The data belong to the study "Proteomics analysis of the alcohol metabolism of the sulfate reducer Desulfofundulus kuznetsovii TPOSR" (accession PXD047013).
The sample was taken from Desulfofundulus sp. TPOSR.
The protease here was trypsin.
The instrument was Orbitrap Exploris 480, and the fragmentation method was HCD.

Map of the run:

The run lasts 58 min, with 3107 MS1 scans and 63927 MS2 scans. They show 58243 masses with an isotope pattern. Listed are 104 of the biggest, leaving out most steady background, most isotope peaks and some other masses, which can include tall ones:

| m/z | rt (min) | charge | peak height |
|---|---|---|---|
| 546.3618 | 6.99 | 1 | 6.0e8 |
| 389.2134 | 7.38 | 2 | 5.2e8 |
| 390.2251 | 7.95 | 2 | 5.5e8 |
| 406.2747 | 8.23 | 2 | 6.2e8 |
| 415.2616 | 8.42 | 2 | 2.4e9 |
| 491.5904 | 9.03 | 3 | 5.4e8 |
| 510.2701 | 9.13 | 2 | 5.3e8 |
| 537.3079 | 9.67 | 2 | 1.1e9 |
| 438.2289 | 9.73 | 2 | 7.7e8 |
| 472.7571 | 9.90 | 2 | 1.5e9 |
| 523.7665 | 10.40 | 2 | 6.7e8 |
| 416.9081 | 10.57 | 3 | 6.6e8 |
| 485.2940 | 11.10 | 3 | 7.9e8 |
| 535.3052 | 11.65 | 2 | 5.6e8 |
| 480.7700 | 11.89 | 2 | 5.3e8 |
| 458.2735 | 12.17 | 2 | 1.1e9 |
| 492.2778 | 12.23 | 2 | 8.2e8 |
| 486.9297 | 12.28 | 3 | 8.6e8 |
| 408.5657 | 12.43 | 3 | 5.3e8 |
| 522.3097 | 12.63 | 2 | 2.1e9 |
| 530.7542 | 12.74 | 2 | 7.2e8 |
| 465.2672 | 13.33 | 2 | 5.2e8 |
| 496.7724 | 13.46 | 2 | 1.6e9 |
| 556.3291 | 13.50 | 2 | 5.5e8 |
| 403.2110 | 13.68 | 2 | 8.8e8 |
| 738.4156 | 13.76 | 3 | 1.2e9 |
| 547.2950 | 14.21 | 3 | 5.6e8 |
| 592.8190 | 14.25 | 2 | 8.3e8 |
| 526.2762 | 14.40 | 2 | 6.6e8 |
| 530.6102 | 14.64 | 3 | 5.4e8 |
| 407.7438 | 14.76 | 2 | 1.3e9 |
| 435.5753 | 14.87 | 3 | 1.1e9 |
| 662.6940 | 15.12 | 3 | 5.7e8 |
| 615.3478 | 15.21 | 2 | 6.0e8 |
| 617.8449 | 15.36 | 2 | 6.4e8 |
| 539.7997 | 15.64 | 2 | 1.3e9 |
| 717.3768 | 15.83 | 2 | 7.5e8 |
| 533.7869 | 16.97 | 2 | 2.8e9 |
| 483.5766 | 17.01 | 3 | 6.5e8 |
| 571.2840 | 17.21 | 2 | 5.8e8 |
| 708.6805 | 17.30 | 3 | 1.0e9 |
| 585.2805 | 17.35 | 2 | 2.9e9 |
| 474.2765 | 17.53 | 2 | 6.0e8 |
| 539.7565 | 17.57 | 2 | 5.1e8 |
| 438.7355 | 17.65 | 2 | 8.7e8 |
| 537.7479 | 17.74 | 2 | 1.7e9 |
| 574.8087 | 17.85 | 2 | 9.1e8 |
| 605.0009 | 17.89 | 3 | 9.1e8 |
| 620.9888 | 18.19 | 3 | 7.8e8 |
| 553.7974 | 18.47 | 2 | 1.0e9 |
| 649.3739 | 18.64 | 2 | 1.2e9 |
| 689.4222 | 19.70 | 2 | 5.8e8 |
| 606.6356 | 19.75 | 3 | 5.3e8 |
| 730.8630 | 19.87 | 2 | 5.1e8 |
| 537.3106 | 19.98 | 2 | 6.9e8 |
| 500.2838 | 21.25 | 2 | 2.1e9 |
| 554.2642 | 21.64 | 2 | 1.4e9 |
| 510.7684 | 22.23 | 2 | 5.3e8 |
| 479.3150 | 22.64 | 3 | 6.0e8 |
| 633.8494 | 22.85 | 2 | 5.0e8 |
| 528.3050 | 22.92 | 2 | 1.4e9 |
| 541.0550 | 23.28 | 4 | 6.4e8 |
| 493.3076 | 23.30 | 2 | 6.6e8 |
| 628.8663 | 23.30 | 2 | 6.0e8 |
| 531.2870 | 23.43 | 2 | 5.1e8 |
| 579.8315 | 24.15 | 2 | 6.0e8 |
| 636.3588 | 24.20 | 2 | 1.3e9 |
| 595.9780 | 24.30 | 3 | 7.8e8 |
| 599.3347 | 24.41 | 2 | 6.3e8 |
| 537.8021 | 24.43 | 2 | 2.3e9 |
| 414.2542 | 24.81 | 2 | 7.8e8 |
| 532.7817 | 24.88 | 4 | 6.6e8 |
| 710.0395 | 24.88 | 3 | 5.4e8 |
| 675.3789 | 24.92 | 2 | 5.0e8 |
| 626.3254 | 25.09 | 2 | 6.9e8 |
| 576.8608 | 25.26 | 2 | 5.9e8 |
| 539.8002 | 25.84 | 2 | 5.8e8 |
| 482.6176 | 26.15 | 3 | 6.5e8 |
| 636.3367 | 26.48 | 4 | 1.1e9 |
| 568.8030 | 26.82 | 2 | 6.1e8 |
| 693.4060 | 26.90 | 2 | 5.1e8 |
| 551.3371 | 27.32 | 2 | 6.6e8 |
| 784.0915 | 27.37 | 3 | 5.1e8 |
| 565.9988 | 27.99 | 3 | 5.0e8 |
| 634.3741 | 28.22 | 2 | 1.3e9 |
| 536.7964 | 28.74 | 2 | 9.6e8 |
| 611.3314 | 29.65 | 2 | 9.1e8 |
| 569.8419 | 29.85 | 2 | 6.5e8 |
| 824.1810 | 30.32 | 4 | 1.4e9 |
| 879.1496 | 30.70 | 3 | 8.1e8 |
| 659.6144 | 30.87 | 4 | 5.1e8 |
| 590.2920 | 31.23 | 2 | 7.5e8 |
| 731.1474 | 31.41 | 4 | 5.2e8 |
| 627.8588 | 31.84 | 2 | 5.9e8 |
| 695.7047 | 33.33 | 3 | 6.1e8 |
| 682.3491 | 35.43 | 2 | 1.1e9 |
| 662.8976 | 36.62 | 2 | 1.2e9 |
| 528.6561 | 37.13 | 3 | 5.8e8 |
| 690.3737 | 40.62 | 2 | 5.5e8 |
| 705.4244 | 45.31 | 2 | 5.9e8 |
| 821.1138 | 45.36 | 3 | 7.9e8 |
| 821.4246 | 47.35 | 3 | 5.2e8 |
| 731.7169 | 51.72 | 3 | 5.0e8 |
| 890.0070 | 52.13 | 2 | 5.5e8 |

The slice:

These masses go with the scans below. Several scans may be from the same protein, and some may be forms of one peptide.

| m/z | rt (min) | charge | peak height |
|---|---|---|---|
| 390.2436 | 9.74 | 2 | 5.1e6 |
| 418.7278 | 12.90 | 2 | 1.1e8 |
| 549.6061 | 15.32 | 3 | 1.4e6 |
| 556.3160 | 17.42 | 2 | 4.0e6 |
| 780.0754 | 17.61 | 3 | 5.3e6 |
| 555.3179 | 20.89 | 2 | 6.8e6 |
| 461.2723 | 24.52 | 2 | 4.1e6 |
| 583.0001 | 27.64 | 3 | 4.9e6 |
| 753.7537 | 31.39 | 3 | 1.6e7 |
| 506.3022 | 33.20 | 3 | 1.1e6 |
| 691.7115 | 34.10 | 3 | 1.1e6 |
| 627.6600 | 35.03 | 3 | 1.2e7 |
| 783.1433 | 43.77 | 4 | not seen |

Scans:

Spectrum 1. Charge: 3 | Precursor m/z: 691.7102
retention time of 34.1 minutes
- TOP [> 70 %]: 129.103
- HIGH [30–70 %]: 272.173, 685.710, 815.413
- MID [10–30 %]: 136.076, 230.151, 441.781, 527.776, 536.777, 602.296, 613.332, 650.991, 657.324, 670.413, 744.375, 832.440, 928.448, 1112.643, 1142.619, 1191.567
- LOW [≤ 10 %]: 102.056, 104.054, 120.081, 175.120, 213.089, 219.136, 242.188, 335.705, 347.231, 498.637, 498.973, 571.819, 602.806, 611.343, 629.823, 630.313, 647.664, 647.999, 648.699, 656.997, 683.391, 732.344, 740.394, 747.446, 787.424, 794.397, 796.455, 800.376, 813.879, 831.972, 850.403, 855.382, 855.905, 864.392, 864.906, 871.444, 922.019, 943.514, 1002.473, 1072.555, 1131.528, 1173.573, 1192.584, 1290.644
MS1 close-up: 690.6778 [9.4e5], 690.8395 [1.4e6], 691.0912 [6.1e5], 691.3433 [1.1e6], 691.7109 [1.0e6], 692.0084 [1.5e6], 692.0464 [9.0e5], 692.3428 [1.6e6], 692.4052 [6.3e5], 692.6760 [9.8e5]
Top hit: ETYADLLRNDVIPERLR (probable)
Ions assigned: 175.120 is y1; 670.413 is y5; 335.705 is y5^2; 441.781 is y7^2; 747.446 is y12^2; 922.019 is y15^2; 648.699 is y16^3; 1191.567 is b10; 1290.644 is b11; 815.413 is b14^2; 796.455 is y13-17^2; 831.972 is y14-17^2; 213.089 is b2-18; 1173.573 is b10-18; 102.056 is a1; 685.710 is p-18^3; 136.076 is immonium Y

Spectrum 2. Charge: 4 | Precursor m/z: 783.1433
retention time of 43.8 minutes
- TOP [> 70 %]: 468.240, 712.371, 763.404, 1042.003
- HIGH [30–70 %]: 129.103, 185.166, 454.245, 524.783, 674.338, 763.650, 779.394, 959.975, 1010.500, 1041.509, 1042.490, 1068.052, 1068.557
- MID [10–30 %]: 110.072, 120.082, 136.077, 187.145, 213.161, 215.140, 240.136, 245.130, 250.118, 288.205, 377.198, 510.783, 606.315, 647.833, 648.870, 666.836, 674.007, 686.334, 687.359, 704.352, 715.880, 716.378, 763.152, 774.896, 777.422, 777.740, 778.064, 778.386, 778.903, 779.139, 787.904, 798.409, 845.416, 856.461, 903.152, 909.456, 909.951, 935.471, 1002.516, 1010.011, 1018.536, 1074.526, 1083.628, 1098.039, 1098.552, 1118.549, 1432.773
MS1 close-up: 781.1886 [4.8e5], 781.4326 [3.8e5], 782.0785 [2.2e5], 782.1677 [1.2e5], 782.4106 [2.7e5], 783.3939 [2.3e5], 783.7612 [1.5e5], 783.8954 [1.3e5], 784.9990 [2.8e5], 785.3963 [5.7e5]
Top hit: GNLDRELHIYTQDEIGELARSINDMAR (probable)
Ions assigned: 377.198 is y3; 666.836 is y12^2; 787.904 is y14^2; 845.416 is y15^2; 909.456 is y16^2; 959.975 is y17^2; 1041.509 is y18^2; 1098.039 is y19^2; 778.064 is y20^3; 798.409 is b7; 935.471 is b8; 468.240 is b8^2; 524.783 is b9^2; 606.315 is b10^2; 778.386 is b13^2; 778.903 is y14-18^2; 779.394 is y14-17^2; 647.833 is b11-18^2; 110.072 is immonium H; 136.077 is immonium Y; 909.951 is y16^2 iso1; 1042.003 is y18^2 iso1

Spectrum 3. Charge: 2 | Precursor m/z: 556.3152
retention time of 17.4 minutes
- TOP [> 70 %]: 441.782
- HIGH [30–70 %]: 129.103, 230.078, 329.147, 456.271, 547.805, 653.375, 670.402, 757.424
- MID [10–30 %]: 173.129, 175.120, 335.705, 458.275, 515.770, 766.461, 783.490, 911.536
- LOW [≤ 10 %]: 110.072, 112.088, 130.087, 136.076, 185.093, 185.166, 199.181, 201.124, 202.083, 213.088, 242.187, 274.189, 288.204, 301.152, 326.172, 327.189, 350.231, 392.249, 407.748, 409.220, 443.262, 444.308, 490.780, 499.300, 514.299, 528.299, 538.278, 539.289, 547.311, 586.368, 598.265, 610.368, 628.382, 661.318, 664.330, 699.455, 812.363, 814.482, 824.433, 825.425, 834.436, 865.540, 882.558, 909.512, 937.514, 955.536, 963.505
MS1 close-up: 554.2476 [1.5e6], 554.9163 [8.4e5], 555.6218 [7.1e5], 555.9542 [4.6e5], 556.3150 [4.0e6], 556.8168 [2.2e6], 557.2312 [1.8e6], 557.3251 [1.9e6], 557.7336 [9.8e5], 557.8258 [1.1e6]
Relative to scan 1, this peptide measures about 961.49 Da lighter. Recurring here: that scan's y1, y5, y5^2 and y7^2. Moved by the same mass: that scan's b10 to 230.078 (b2 here), b11 to 329.147 (b3 here).
Top hit: NDVIPERLR (secure)
Ions assigned: 175.120 is y1; 288.204 is y2; 444.308 is y3; 670.402 is y5; 335.705 is y5^2; 783.490 is y6; 392.249 is y6^2; 882.558 is y7; 441.782 is y7^2; 499.300 is y8^2; 230.078 is b2; 329.147 is b3; 539.289 is b5; 824.433 is b7; 937.514 is b8; 653.375 is y5-17; 327.189 is y5-17^2; 766.461 is y6-17; 865.540 is y7-17; 490.780 is y8-17^2; 202.083 is a2; 301.152 is a3; 547.311 is p-18^2; 547.805 is p-17^2; 112.088 is immonium R-17

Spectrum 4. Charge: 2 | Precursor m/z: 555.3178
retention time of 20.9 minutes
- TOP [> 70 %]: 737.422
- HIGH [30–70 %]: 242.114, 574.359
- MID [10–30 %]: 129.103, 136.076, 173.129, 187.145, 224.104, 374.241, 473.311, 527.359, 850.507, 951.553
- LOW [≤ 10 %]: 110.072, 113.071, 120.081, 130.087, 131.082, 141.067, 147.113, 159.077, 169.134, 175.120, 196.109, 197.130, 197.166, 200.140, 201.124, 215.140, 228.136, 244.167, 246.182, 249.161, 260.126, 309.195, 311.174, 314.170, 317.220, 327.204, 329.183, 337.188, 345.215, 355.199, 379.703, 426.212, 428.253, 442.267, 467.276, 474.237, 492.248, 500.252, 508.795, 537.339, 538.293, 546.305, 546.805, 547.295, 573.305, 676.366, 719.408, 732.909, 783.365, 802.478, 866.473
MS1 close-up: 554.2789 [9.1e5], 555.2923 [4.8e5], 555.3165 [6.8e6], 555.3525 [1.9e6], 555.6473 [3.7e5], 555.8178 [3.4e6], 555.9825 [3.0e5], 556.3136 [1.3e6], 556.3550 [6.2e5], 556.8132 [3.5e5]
Top hit: GTTLYTVGAVK (secure)
Ions assigned: 147.113 is y1; 246.182 is y2; 317.220 is y3; 374.241 is y4; 473.311 is y5; 574.359 is y6; 737.422 is y7; 850.507 is y8; 951.553 is y9; 159.077 is b2; 260.126 is b3; 129.103 is y1-18; 130.087 is y1-17; 719.408 is y7-18; 467.276 is y9-18^2; 141.067 is b2-18; 242.114 is b3-18; 355.199 is b4-18; 131.082 is a2; 546.305 is p-18^2; 546.805 is p-17^2; 173.129 is int(TV-28); 187.145 is int(TL-28); 197.130 is int(TL-18); 201.124 is int(TV); 215.140 is int(TL); 228.136 is int(VGA); 327.204 is int(VGAV); 329.183 is int(TVGA); 136.076 is immonium Y

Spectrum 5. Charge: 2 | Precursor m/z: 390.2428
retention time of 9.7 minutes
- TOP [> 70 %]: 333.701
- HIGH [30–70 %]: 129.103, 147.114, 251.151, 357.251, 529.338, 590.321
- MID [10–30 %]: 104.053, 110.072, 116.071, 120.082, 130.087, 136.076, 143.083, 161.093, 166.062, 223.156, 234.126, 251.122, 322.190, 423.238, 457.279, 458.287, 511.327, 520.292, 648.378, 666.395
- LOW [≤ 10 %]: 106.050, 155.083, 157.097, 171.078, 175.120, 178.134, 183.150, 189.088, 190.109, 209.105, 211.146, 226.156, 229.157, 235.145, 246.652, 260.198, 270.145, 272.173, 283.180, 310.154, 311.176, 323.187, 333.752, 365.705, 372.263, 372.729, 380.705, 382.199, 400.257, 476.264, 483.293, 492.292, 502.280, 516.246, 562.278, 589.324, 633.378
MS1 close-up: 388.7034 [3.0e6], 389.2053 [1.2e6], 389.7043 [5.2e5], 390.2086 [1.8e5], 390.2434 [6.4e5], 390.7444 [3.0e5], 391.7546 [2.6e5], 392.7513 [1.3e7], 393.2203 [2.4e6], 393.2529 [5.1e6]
Top hit: LHATPLK (secure)
Ions assigned: 147.114 is y1; 260.198 is y2; 357.251 is y3; 529.338 is y5; 666.395 is y6; 333.701 is y6^2; 251.151 is b2; 322.190 is b3; 423.238 is b4; 520.292 is b5; 633.378 is b6; 129.103 is y1-18; 130.087 is y1-17; 511.327 is y5-18; 502.280 is b5-18; 223.156 is a2; 492.292 is a5; 183.150 is int(PL-28); 209.105 is int(HA); 211.146 is int(PL); 270.145 is int(ATP); 310.154 is int(HAT); 110.072 is immonium H

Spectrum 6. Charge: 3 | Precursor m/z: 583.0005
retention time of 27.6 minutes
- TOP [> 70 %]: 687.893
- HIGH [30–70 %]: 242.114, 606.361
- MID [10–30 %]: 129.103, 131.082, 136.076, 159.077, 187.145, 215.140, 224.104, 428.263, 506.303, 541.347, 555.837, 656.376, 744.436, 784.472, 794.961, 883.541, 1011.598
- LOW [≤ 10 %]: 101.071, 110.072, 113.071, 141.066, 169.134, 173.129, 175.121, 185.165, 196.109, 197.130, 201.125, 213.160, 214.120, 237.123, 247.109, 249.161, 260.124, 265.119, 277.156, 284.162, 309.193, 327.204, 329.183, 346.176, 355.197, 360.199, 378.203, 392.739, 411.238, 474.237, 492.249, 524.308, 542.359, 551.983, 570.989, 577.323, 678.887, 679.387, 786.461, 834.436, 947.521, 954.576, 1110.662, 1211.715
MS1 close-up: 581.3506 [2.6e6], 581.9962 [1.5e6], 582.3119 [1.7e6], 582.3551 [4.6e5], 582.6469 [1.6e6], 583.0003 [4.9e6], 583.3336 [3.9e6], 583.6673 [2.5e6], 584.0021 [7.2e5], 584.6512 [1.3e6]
Compared with scan 4, the neutral mass is about 637.36 Da heavier. Recurring here: scan 4's b2 and b3. Moved by the same mass: scan 4's y1 to 784.472 (y7 here), y2 to 883.541 (y8 here), y3 to 954.576 (y9 here), y4 to 1011.598 (y10 here), y5 to 1110.662 (y11 here).
Top hit: GTTLYTVGAVKDIPGVR (secure)
Ions assigned: 175.121 is y1; 428.263 is y4; 541.347 is y5; 656.376 is y6; 784.472 is y7; 392.739 is y7^2; 883.541 is y8; 954.576 is y9; 1011.598 is y10; 506.303 is y10^2; 1110.662 is y11; 555.837 is y11^2; 1211.715 is y12; 606.361 is y12^2; 687.893 is y13^2; 744.436 is y14^2; 794.961 is y15^2; 159.077 is b2; 260.124 is b3; 411.238 is y4-17; 678.887 is y13-18^2; 141.066 is b2-18; 242.114 is b3-18; 355.197 is b4-18; 131.082 is a2; 577.323 is p-17^3; 173.129 is int(TV-28); 187.145 is int(TL-28); 197.130 is int(TL-18); 201.125 is int(TV); 215.140 is int(TL); 237.123 is int(YT-28); 247.109 is int(YT-18); 249.161 is int(LY-28); 265.119 is int(YT); 277.156 is int(LY); 327.204 is int(VGAV); 329.183 is int(TVGA); 378.203 is int(TLY); 136.076 is immonium Y; 679.387 is y13-18^2 iso1

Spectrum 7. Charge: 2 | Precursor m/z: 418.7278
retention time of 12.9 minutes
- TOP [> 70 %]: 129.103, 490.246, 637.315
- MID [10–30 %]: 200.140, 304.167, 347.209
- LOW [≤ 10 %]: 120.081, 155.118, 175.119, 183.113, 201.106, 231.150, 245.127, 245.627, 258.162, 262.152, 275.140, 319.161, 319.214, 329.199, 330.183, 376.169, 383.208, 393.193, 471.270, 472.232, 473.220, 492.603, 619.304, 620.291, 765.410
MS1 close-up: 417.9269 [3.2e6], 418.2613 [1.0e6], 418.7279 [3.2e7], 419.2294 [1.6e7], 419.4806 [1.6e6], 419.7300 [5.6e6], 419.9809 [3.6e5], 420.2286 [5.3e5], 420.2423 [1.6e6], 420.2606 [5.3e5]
Top hit: AKFPMSR (secure)
Ions assigned: 175.119 is y1; 262.152 is y2; 393.193 is y3; 490.246 is y4; 245.627 is y4^2; 637.315 is y5; 319.161 is y5^2; 765.410 is y6; 383.208 is y6^2; 200.140 is b2; 347.209 is b3; 245.127 is y2-17; 376.169 is y3-17; 472.232 is y4-18; 473.220 is y4-17; 619.304 is y5-18; 620.291 is y5-17; 183.113 is b2-17; 329.199 is b3-18; 330.183 is b3-17; 319.214 is a3; 120.081 is immonium F

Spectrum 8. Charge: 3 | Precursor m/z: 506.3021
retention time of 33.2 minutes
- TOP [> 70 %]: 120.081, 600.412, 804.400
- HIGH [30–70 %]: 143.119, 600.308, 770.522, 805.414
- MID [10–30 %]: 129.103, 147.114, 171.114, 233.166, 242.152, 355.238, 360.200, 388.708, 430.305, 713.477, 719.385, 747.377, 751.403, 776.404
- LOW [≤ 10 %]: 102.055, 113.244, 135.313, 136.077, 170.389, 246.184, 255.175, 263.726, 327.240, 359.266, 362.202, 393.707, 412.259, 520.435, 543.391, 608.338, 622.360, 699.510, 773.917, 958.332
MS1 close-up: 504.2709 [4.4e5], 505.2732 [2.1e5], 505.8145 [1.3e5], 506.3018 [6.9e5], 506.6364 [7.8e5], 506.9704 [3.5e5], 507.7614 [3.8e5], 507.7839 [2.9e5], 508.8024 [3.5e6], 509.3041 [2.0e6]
Top hit: SRELGGFGIGLAIVK (secure)
Ions assigned: 147.114 is y1; 246.184 is y2; 359.266 is y3; 430.305 is y4; 543.391 is y5; 600.412 is y6; 770.522 is y8; 600.308 is b6; 747.377 is b7; 804.400 is b8; 129.103 is y1-18; 393.707 is b8-18^2; 719.385 is a7; 143.119 is int(LG-28); 171.114 is int(LG); 242.152 is int(GLA); 355.238 is int(IGLA); 102.055 is immonium E; 120.081 is immonium F

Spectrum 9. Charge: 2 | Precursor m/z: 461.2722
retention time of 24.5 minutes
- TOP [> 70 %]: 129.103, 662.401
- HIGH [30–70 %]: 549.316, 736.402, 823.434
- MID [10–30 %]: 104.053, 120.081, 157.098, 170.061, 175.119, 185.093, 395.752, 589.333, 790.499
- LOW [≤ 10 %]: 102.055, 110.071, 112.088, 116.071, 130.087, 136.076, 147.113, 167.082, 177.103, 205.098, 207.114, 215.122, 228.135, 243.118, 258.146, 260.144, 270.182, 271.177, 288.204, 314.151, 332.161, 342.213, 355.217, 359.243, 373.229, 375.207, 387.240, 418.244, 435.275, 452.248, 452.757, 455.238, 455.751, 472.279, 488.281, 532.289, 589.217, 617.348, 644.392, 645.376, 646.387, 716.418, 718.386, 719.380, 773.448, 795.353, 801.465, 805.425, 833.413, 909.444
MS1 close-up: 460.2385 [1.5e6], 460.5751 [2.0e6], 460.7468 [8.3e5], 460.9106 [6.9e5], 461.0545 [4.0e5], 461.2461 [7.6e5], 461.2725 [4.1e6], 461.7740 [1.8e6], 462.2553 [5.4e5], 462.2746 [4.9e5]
Top hit: MKLNFLR (secure)
Ions assigned: 175.119 is y1; 288.204 is y2; 435.275 is y3; 549.316 is y4; 662.401 is y5; 790.499 is y6; 395.752 is y6^2; 260.144 is b2; 373.229 is b3; 271.177 is y2-17; 418.244 is y3-17; 532.289 is y4-17; 645.376 is y5-17; 387.240 is y6-17^2; 243.118 is b2-17; 355.217 is b3-18; 452.757 is p-17^2; 228.135 is int(LN); 375.207 is int(LNF); 104.053 is immonium M; 112.088 is immonium R-17; 120.081 is immonium F

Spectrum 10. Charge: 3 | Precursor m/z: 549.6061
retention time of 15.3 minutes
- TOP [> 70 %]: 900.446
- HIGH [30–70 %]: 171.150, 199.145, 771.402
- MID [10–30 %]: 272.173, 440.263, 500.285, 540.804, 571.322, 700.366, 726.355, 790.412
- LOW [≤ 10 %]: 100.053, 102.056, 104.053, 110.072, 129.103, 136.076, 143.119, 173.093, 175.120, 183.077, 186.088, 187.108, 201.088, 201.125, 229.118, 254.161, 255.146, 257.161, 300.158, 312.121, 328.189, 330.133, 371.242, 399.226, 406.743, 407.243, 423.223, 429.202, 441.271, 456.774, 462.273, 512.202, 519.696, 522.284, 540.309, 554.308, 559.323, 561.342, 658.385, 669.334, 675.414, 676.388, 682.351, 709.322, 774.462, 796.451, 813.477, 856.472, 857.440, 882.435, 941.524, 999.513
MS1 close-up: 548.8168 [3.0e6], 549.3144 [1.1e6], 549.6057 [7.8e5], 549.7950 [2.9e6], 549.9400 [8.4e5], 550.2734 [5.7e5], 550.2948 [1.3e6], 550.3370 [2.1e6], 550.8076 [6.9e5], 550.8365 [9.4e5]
Top hit: KYVAVDGGMGDNPRPA (secure)
Ions assigned: 187.108 is y2; 440.263 is y4; 554.308 is y5; 669.334 is y6; 726.355 is y7; 429.202 is y8^2; 462.273 is b4; 561.342 is b5; 790.412 is b8; 709.322 is y7-17; 104.053 is immonium M; 136.076 is immonium Y

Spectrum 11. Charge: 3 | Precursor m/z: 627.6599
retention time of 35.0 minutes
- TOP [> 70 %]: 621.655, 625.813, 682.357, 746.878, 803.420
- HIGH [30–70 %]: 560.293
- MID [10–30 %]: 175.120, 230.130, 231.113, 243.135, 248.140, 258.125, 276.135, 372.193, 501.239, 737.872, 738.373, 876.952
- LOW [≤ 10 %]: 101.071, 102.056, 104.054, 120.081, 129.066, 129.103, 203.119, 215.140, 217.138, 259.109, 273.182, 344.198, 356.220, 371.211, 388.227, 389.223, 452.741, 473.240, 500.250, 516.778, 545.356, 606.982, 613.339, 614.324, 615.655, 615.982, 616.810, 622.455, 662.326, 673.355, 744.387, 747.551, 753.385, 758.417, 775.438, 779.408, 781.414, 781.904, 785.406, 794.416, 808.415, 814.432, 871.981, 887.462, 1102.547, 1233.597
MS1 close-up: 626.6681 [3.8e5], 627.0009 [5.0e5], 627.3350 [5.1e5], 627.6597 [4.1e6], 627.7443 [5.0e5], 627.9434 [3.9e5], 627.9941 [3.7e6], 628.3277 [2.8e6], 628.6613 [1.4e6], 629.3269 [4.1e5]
Top hit: QFLEIMSQETERLTR (secure)
Ions assigned: 175.120 is y1; 545.356 is y4; 273.182 is y4^2; 775.438 is y6; 388.227 is y6^2; 452.741 is y7^2; 516.778 is y8^2; 560.293 is y9^2; 625.813 is y10^2; 682.357 is y11^2; 746.878 is y12^2; 803.420 is y13^2; 876.952 is y14^2; 276.135 is b2; 389.223 is b3; 758.417 is y6-17; 887.462 is y7-17; 1102.547 is y9-17; 1233.597 is y10-17; 616.810 is y10-18^2; 673.355 is y11-18^2; 737.872 is y12-18^2; 738.373 is y12-17^2; 794.416 is y13-18^2; 258.125 is b2-18; 259.109 is b2-17; 371.211 is b3-18; 372.193 is b3-17; 500.250 is b4-18; 501.239 is b4-17; 613.339 is b5-18; 614.324 is b5-17; 744.387 is b6-18; 101.071 is a1; 248.140 is a2; 621.655 is p-18^3; 215.140 is int(LT); 243.135 is int(LE); 356.220 is int(LEI); 102.056 is immonium E; 104.054 is immonium M; 120.081 is immonium F

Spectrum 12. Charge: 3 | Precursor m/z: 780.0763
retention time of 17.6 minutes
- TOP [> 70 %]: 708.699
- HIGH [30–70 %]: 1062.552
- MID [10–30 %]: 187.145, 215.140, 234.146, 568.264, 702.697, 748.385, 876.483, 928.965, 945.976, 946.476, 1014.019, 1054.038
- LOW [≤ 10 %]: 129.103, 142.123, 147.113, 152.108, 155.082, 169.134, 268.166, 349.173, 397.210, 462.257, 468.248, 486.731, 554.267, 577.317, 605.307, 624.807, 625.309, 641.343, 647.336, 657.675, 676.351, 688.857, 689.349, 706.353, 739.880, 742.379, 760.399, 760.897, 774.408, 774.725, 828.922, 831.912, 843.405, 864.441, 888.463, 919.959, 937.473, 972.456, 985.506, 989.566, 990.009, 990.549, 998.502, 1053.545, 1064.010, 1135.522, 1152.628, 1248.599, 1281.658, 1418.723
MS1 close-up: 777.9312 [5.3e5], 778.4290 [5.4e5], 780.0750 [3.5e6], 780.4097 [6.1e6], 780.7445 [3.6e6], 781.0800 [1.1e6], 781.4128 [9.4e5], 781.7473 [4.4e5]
Top hit: LTPGVE[Methyl]AHTHEYIKTGQIDSK (uncertain)
Ions assigned: 147.113 is y1; 234.146 is y2; 349.173 is y3; 462.257 is y4; 647.336 is y6; 748.385 is y7; 876.483 is y8; 989.566 is y9; 1152.628 is y10; 1281.658 is y11; 641.343 is y11^2; 1418.723 is y12; 760.399 is y13^2; 828.922 is y14^2; 864.441 is y15^2; 985.506 is y17^2; 1014.019 is y18^2; 676.351 is y18^3; 1062.552 is y19^2; 708.699 is y19^3; 742.379 is y20^3; 215.140 is b2; 129.103 is y1-18; 1053.545 is y19-18^2; 1054.038 is y19-17^2; 187.145 is a2; 774.408 is p-17^3; 155.082 is int(PG); 397.210 is int(PGVE[Methyl]); 468.248 is int(PGVE[Methyl]A); 605.307 is int(PGVE[Methyl]AH); 760.897 is y13^2 iso1

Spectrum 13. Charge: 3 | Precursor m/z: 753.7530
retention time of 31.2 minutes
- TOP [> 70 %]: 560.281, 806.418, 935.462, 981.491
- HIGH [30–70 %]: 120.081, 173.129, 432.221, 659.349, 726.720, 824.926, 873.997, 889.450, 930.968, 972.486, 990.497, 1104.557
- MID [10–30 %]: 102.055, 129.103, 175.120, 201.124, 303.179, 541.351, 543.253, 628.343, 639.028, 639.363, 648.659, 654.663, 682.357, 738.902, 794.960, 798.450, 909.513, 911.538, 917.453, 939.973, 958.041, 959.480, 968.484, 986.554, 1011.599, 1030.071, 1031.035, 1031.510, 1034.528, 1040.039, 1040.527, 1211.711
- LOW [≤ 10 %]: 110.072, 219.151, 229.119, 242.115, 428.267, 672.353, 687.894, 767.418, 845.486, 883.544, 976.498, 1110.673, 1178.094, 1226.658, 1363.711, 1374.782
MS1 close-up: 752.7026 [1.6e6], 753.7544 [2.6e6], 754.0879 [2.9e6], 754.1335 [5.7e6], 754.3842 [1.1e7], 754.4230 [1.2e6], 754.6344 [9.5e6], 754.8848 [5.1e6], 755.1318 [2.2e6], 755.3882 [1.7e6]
Against scan 6, the neutral mass is about 512.26 Da heavier. Recurring here: scan 6's y4, y5, y8, y10, y11, y12, y13^2 and y15^2.
Top hit: SISGPAGTTLYTVGAVKDIPGVR (secure)
Ions assigned: 175.120 is y1; 428.267 is y4; 541.351 is y5; 883.544 is y8; 1011.599 is y10; 1110.673 is y11; 1211.711 is y12; 1374.782 is y13; 687.894 is y13^2; 794.960 is y15^2; 845.486 is y16^2; 873.997 is y17^2; 909.513 is y18^2; 958.041 is y19^2; 986.554 is y20^2; 1030.071 is y21^2; 201.124 is b2; 173.129 is a2; 242.115 is int(SGP)
Probable co-eluting peptide: SLGRVDGLINNSHLGDETTVEFVQEGAR/4 at m/z 754.13, with 303.179 is y3; 432.221 is y4; 560.281 is y5; 628.343 is b6; 659.349 is y6; 798.450 is b8; 806.418 is y7; 911.538 is b9; 935.462 is y8; 1034.528 is y9; 1226.658 is b12; 1363.711 is b13

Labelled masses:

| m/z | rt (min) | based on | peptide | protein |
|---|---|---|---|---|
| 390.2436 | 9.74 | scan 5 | LHATPLK | histidine kinase (A0A1M6CFJ7) |
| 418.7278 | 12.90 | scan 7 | AKFPMSR | lysA |
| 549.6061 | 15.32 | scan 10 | KYVAVDGGMGDNPRPA | lysA |
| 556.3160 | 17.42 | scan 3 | NDVIPERLR | lysA |
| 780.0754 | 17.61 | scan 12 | LTPGVE[Methyl]AHTHEYIKTGQIDSK (uncertain) | lysA, if the peptide is right |
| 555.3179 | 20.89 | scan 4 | GTTLYTVGAVK | lysA |
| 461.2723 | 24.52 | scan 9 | MKLNFLR | histidine kinase (A0A1M6CFJ7) |
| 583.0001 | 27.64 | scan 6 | GTTLYTVGAVKDIPGVR | lysA |
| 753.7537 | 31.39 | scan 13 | SISGPAGTTLYTVGAVKDIPGVR | lysA |
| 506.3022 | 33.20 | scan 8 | SRELGGFGIGLAIVK | histidine kinase (A0A1M6CFJ7) |
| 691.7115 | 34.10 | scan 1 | ETYADLLRNDVIPERLR | lysA |
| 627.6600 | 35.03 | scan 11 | QFLEIMSQETERLTR | histidine kinase (A0A1M6CFJ7) |
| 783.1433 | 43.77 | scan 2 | GNLDRELHIYTQDEIGELARSINDMAR | histidine kinase (A0A1M6CFJ7) |

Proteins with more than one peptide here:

- Scans 1, 3, 4, 6, 7, 10 and 13: 7 peptides of Diaminopimelate decarboxylase (lysA, A0A1M6HEM3, Desulfofundulus thermosubterraneus). These scans cover residues 97-103, 293-331 and 420-436 of its 447 residues. Scan 12 may belong here too.
- Scans 2, 5, 8, 9 and 11: 5 peptides of histidine kinase (SAMN02745219_00661, A0A1M6CFJ7, Desulfofundulus thermosubterraneus). These scans cover residues 1-7, 77-103, 203-209, 273-287 and 415-429 of its 463 residues.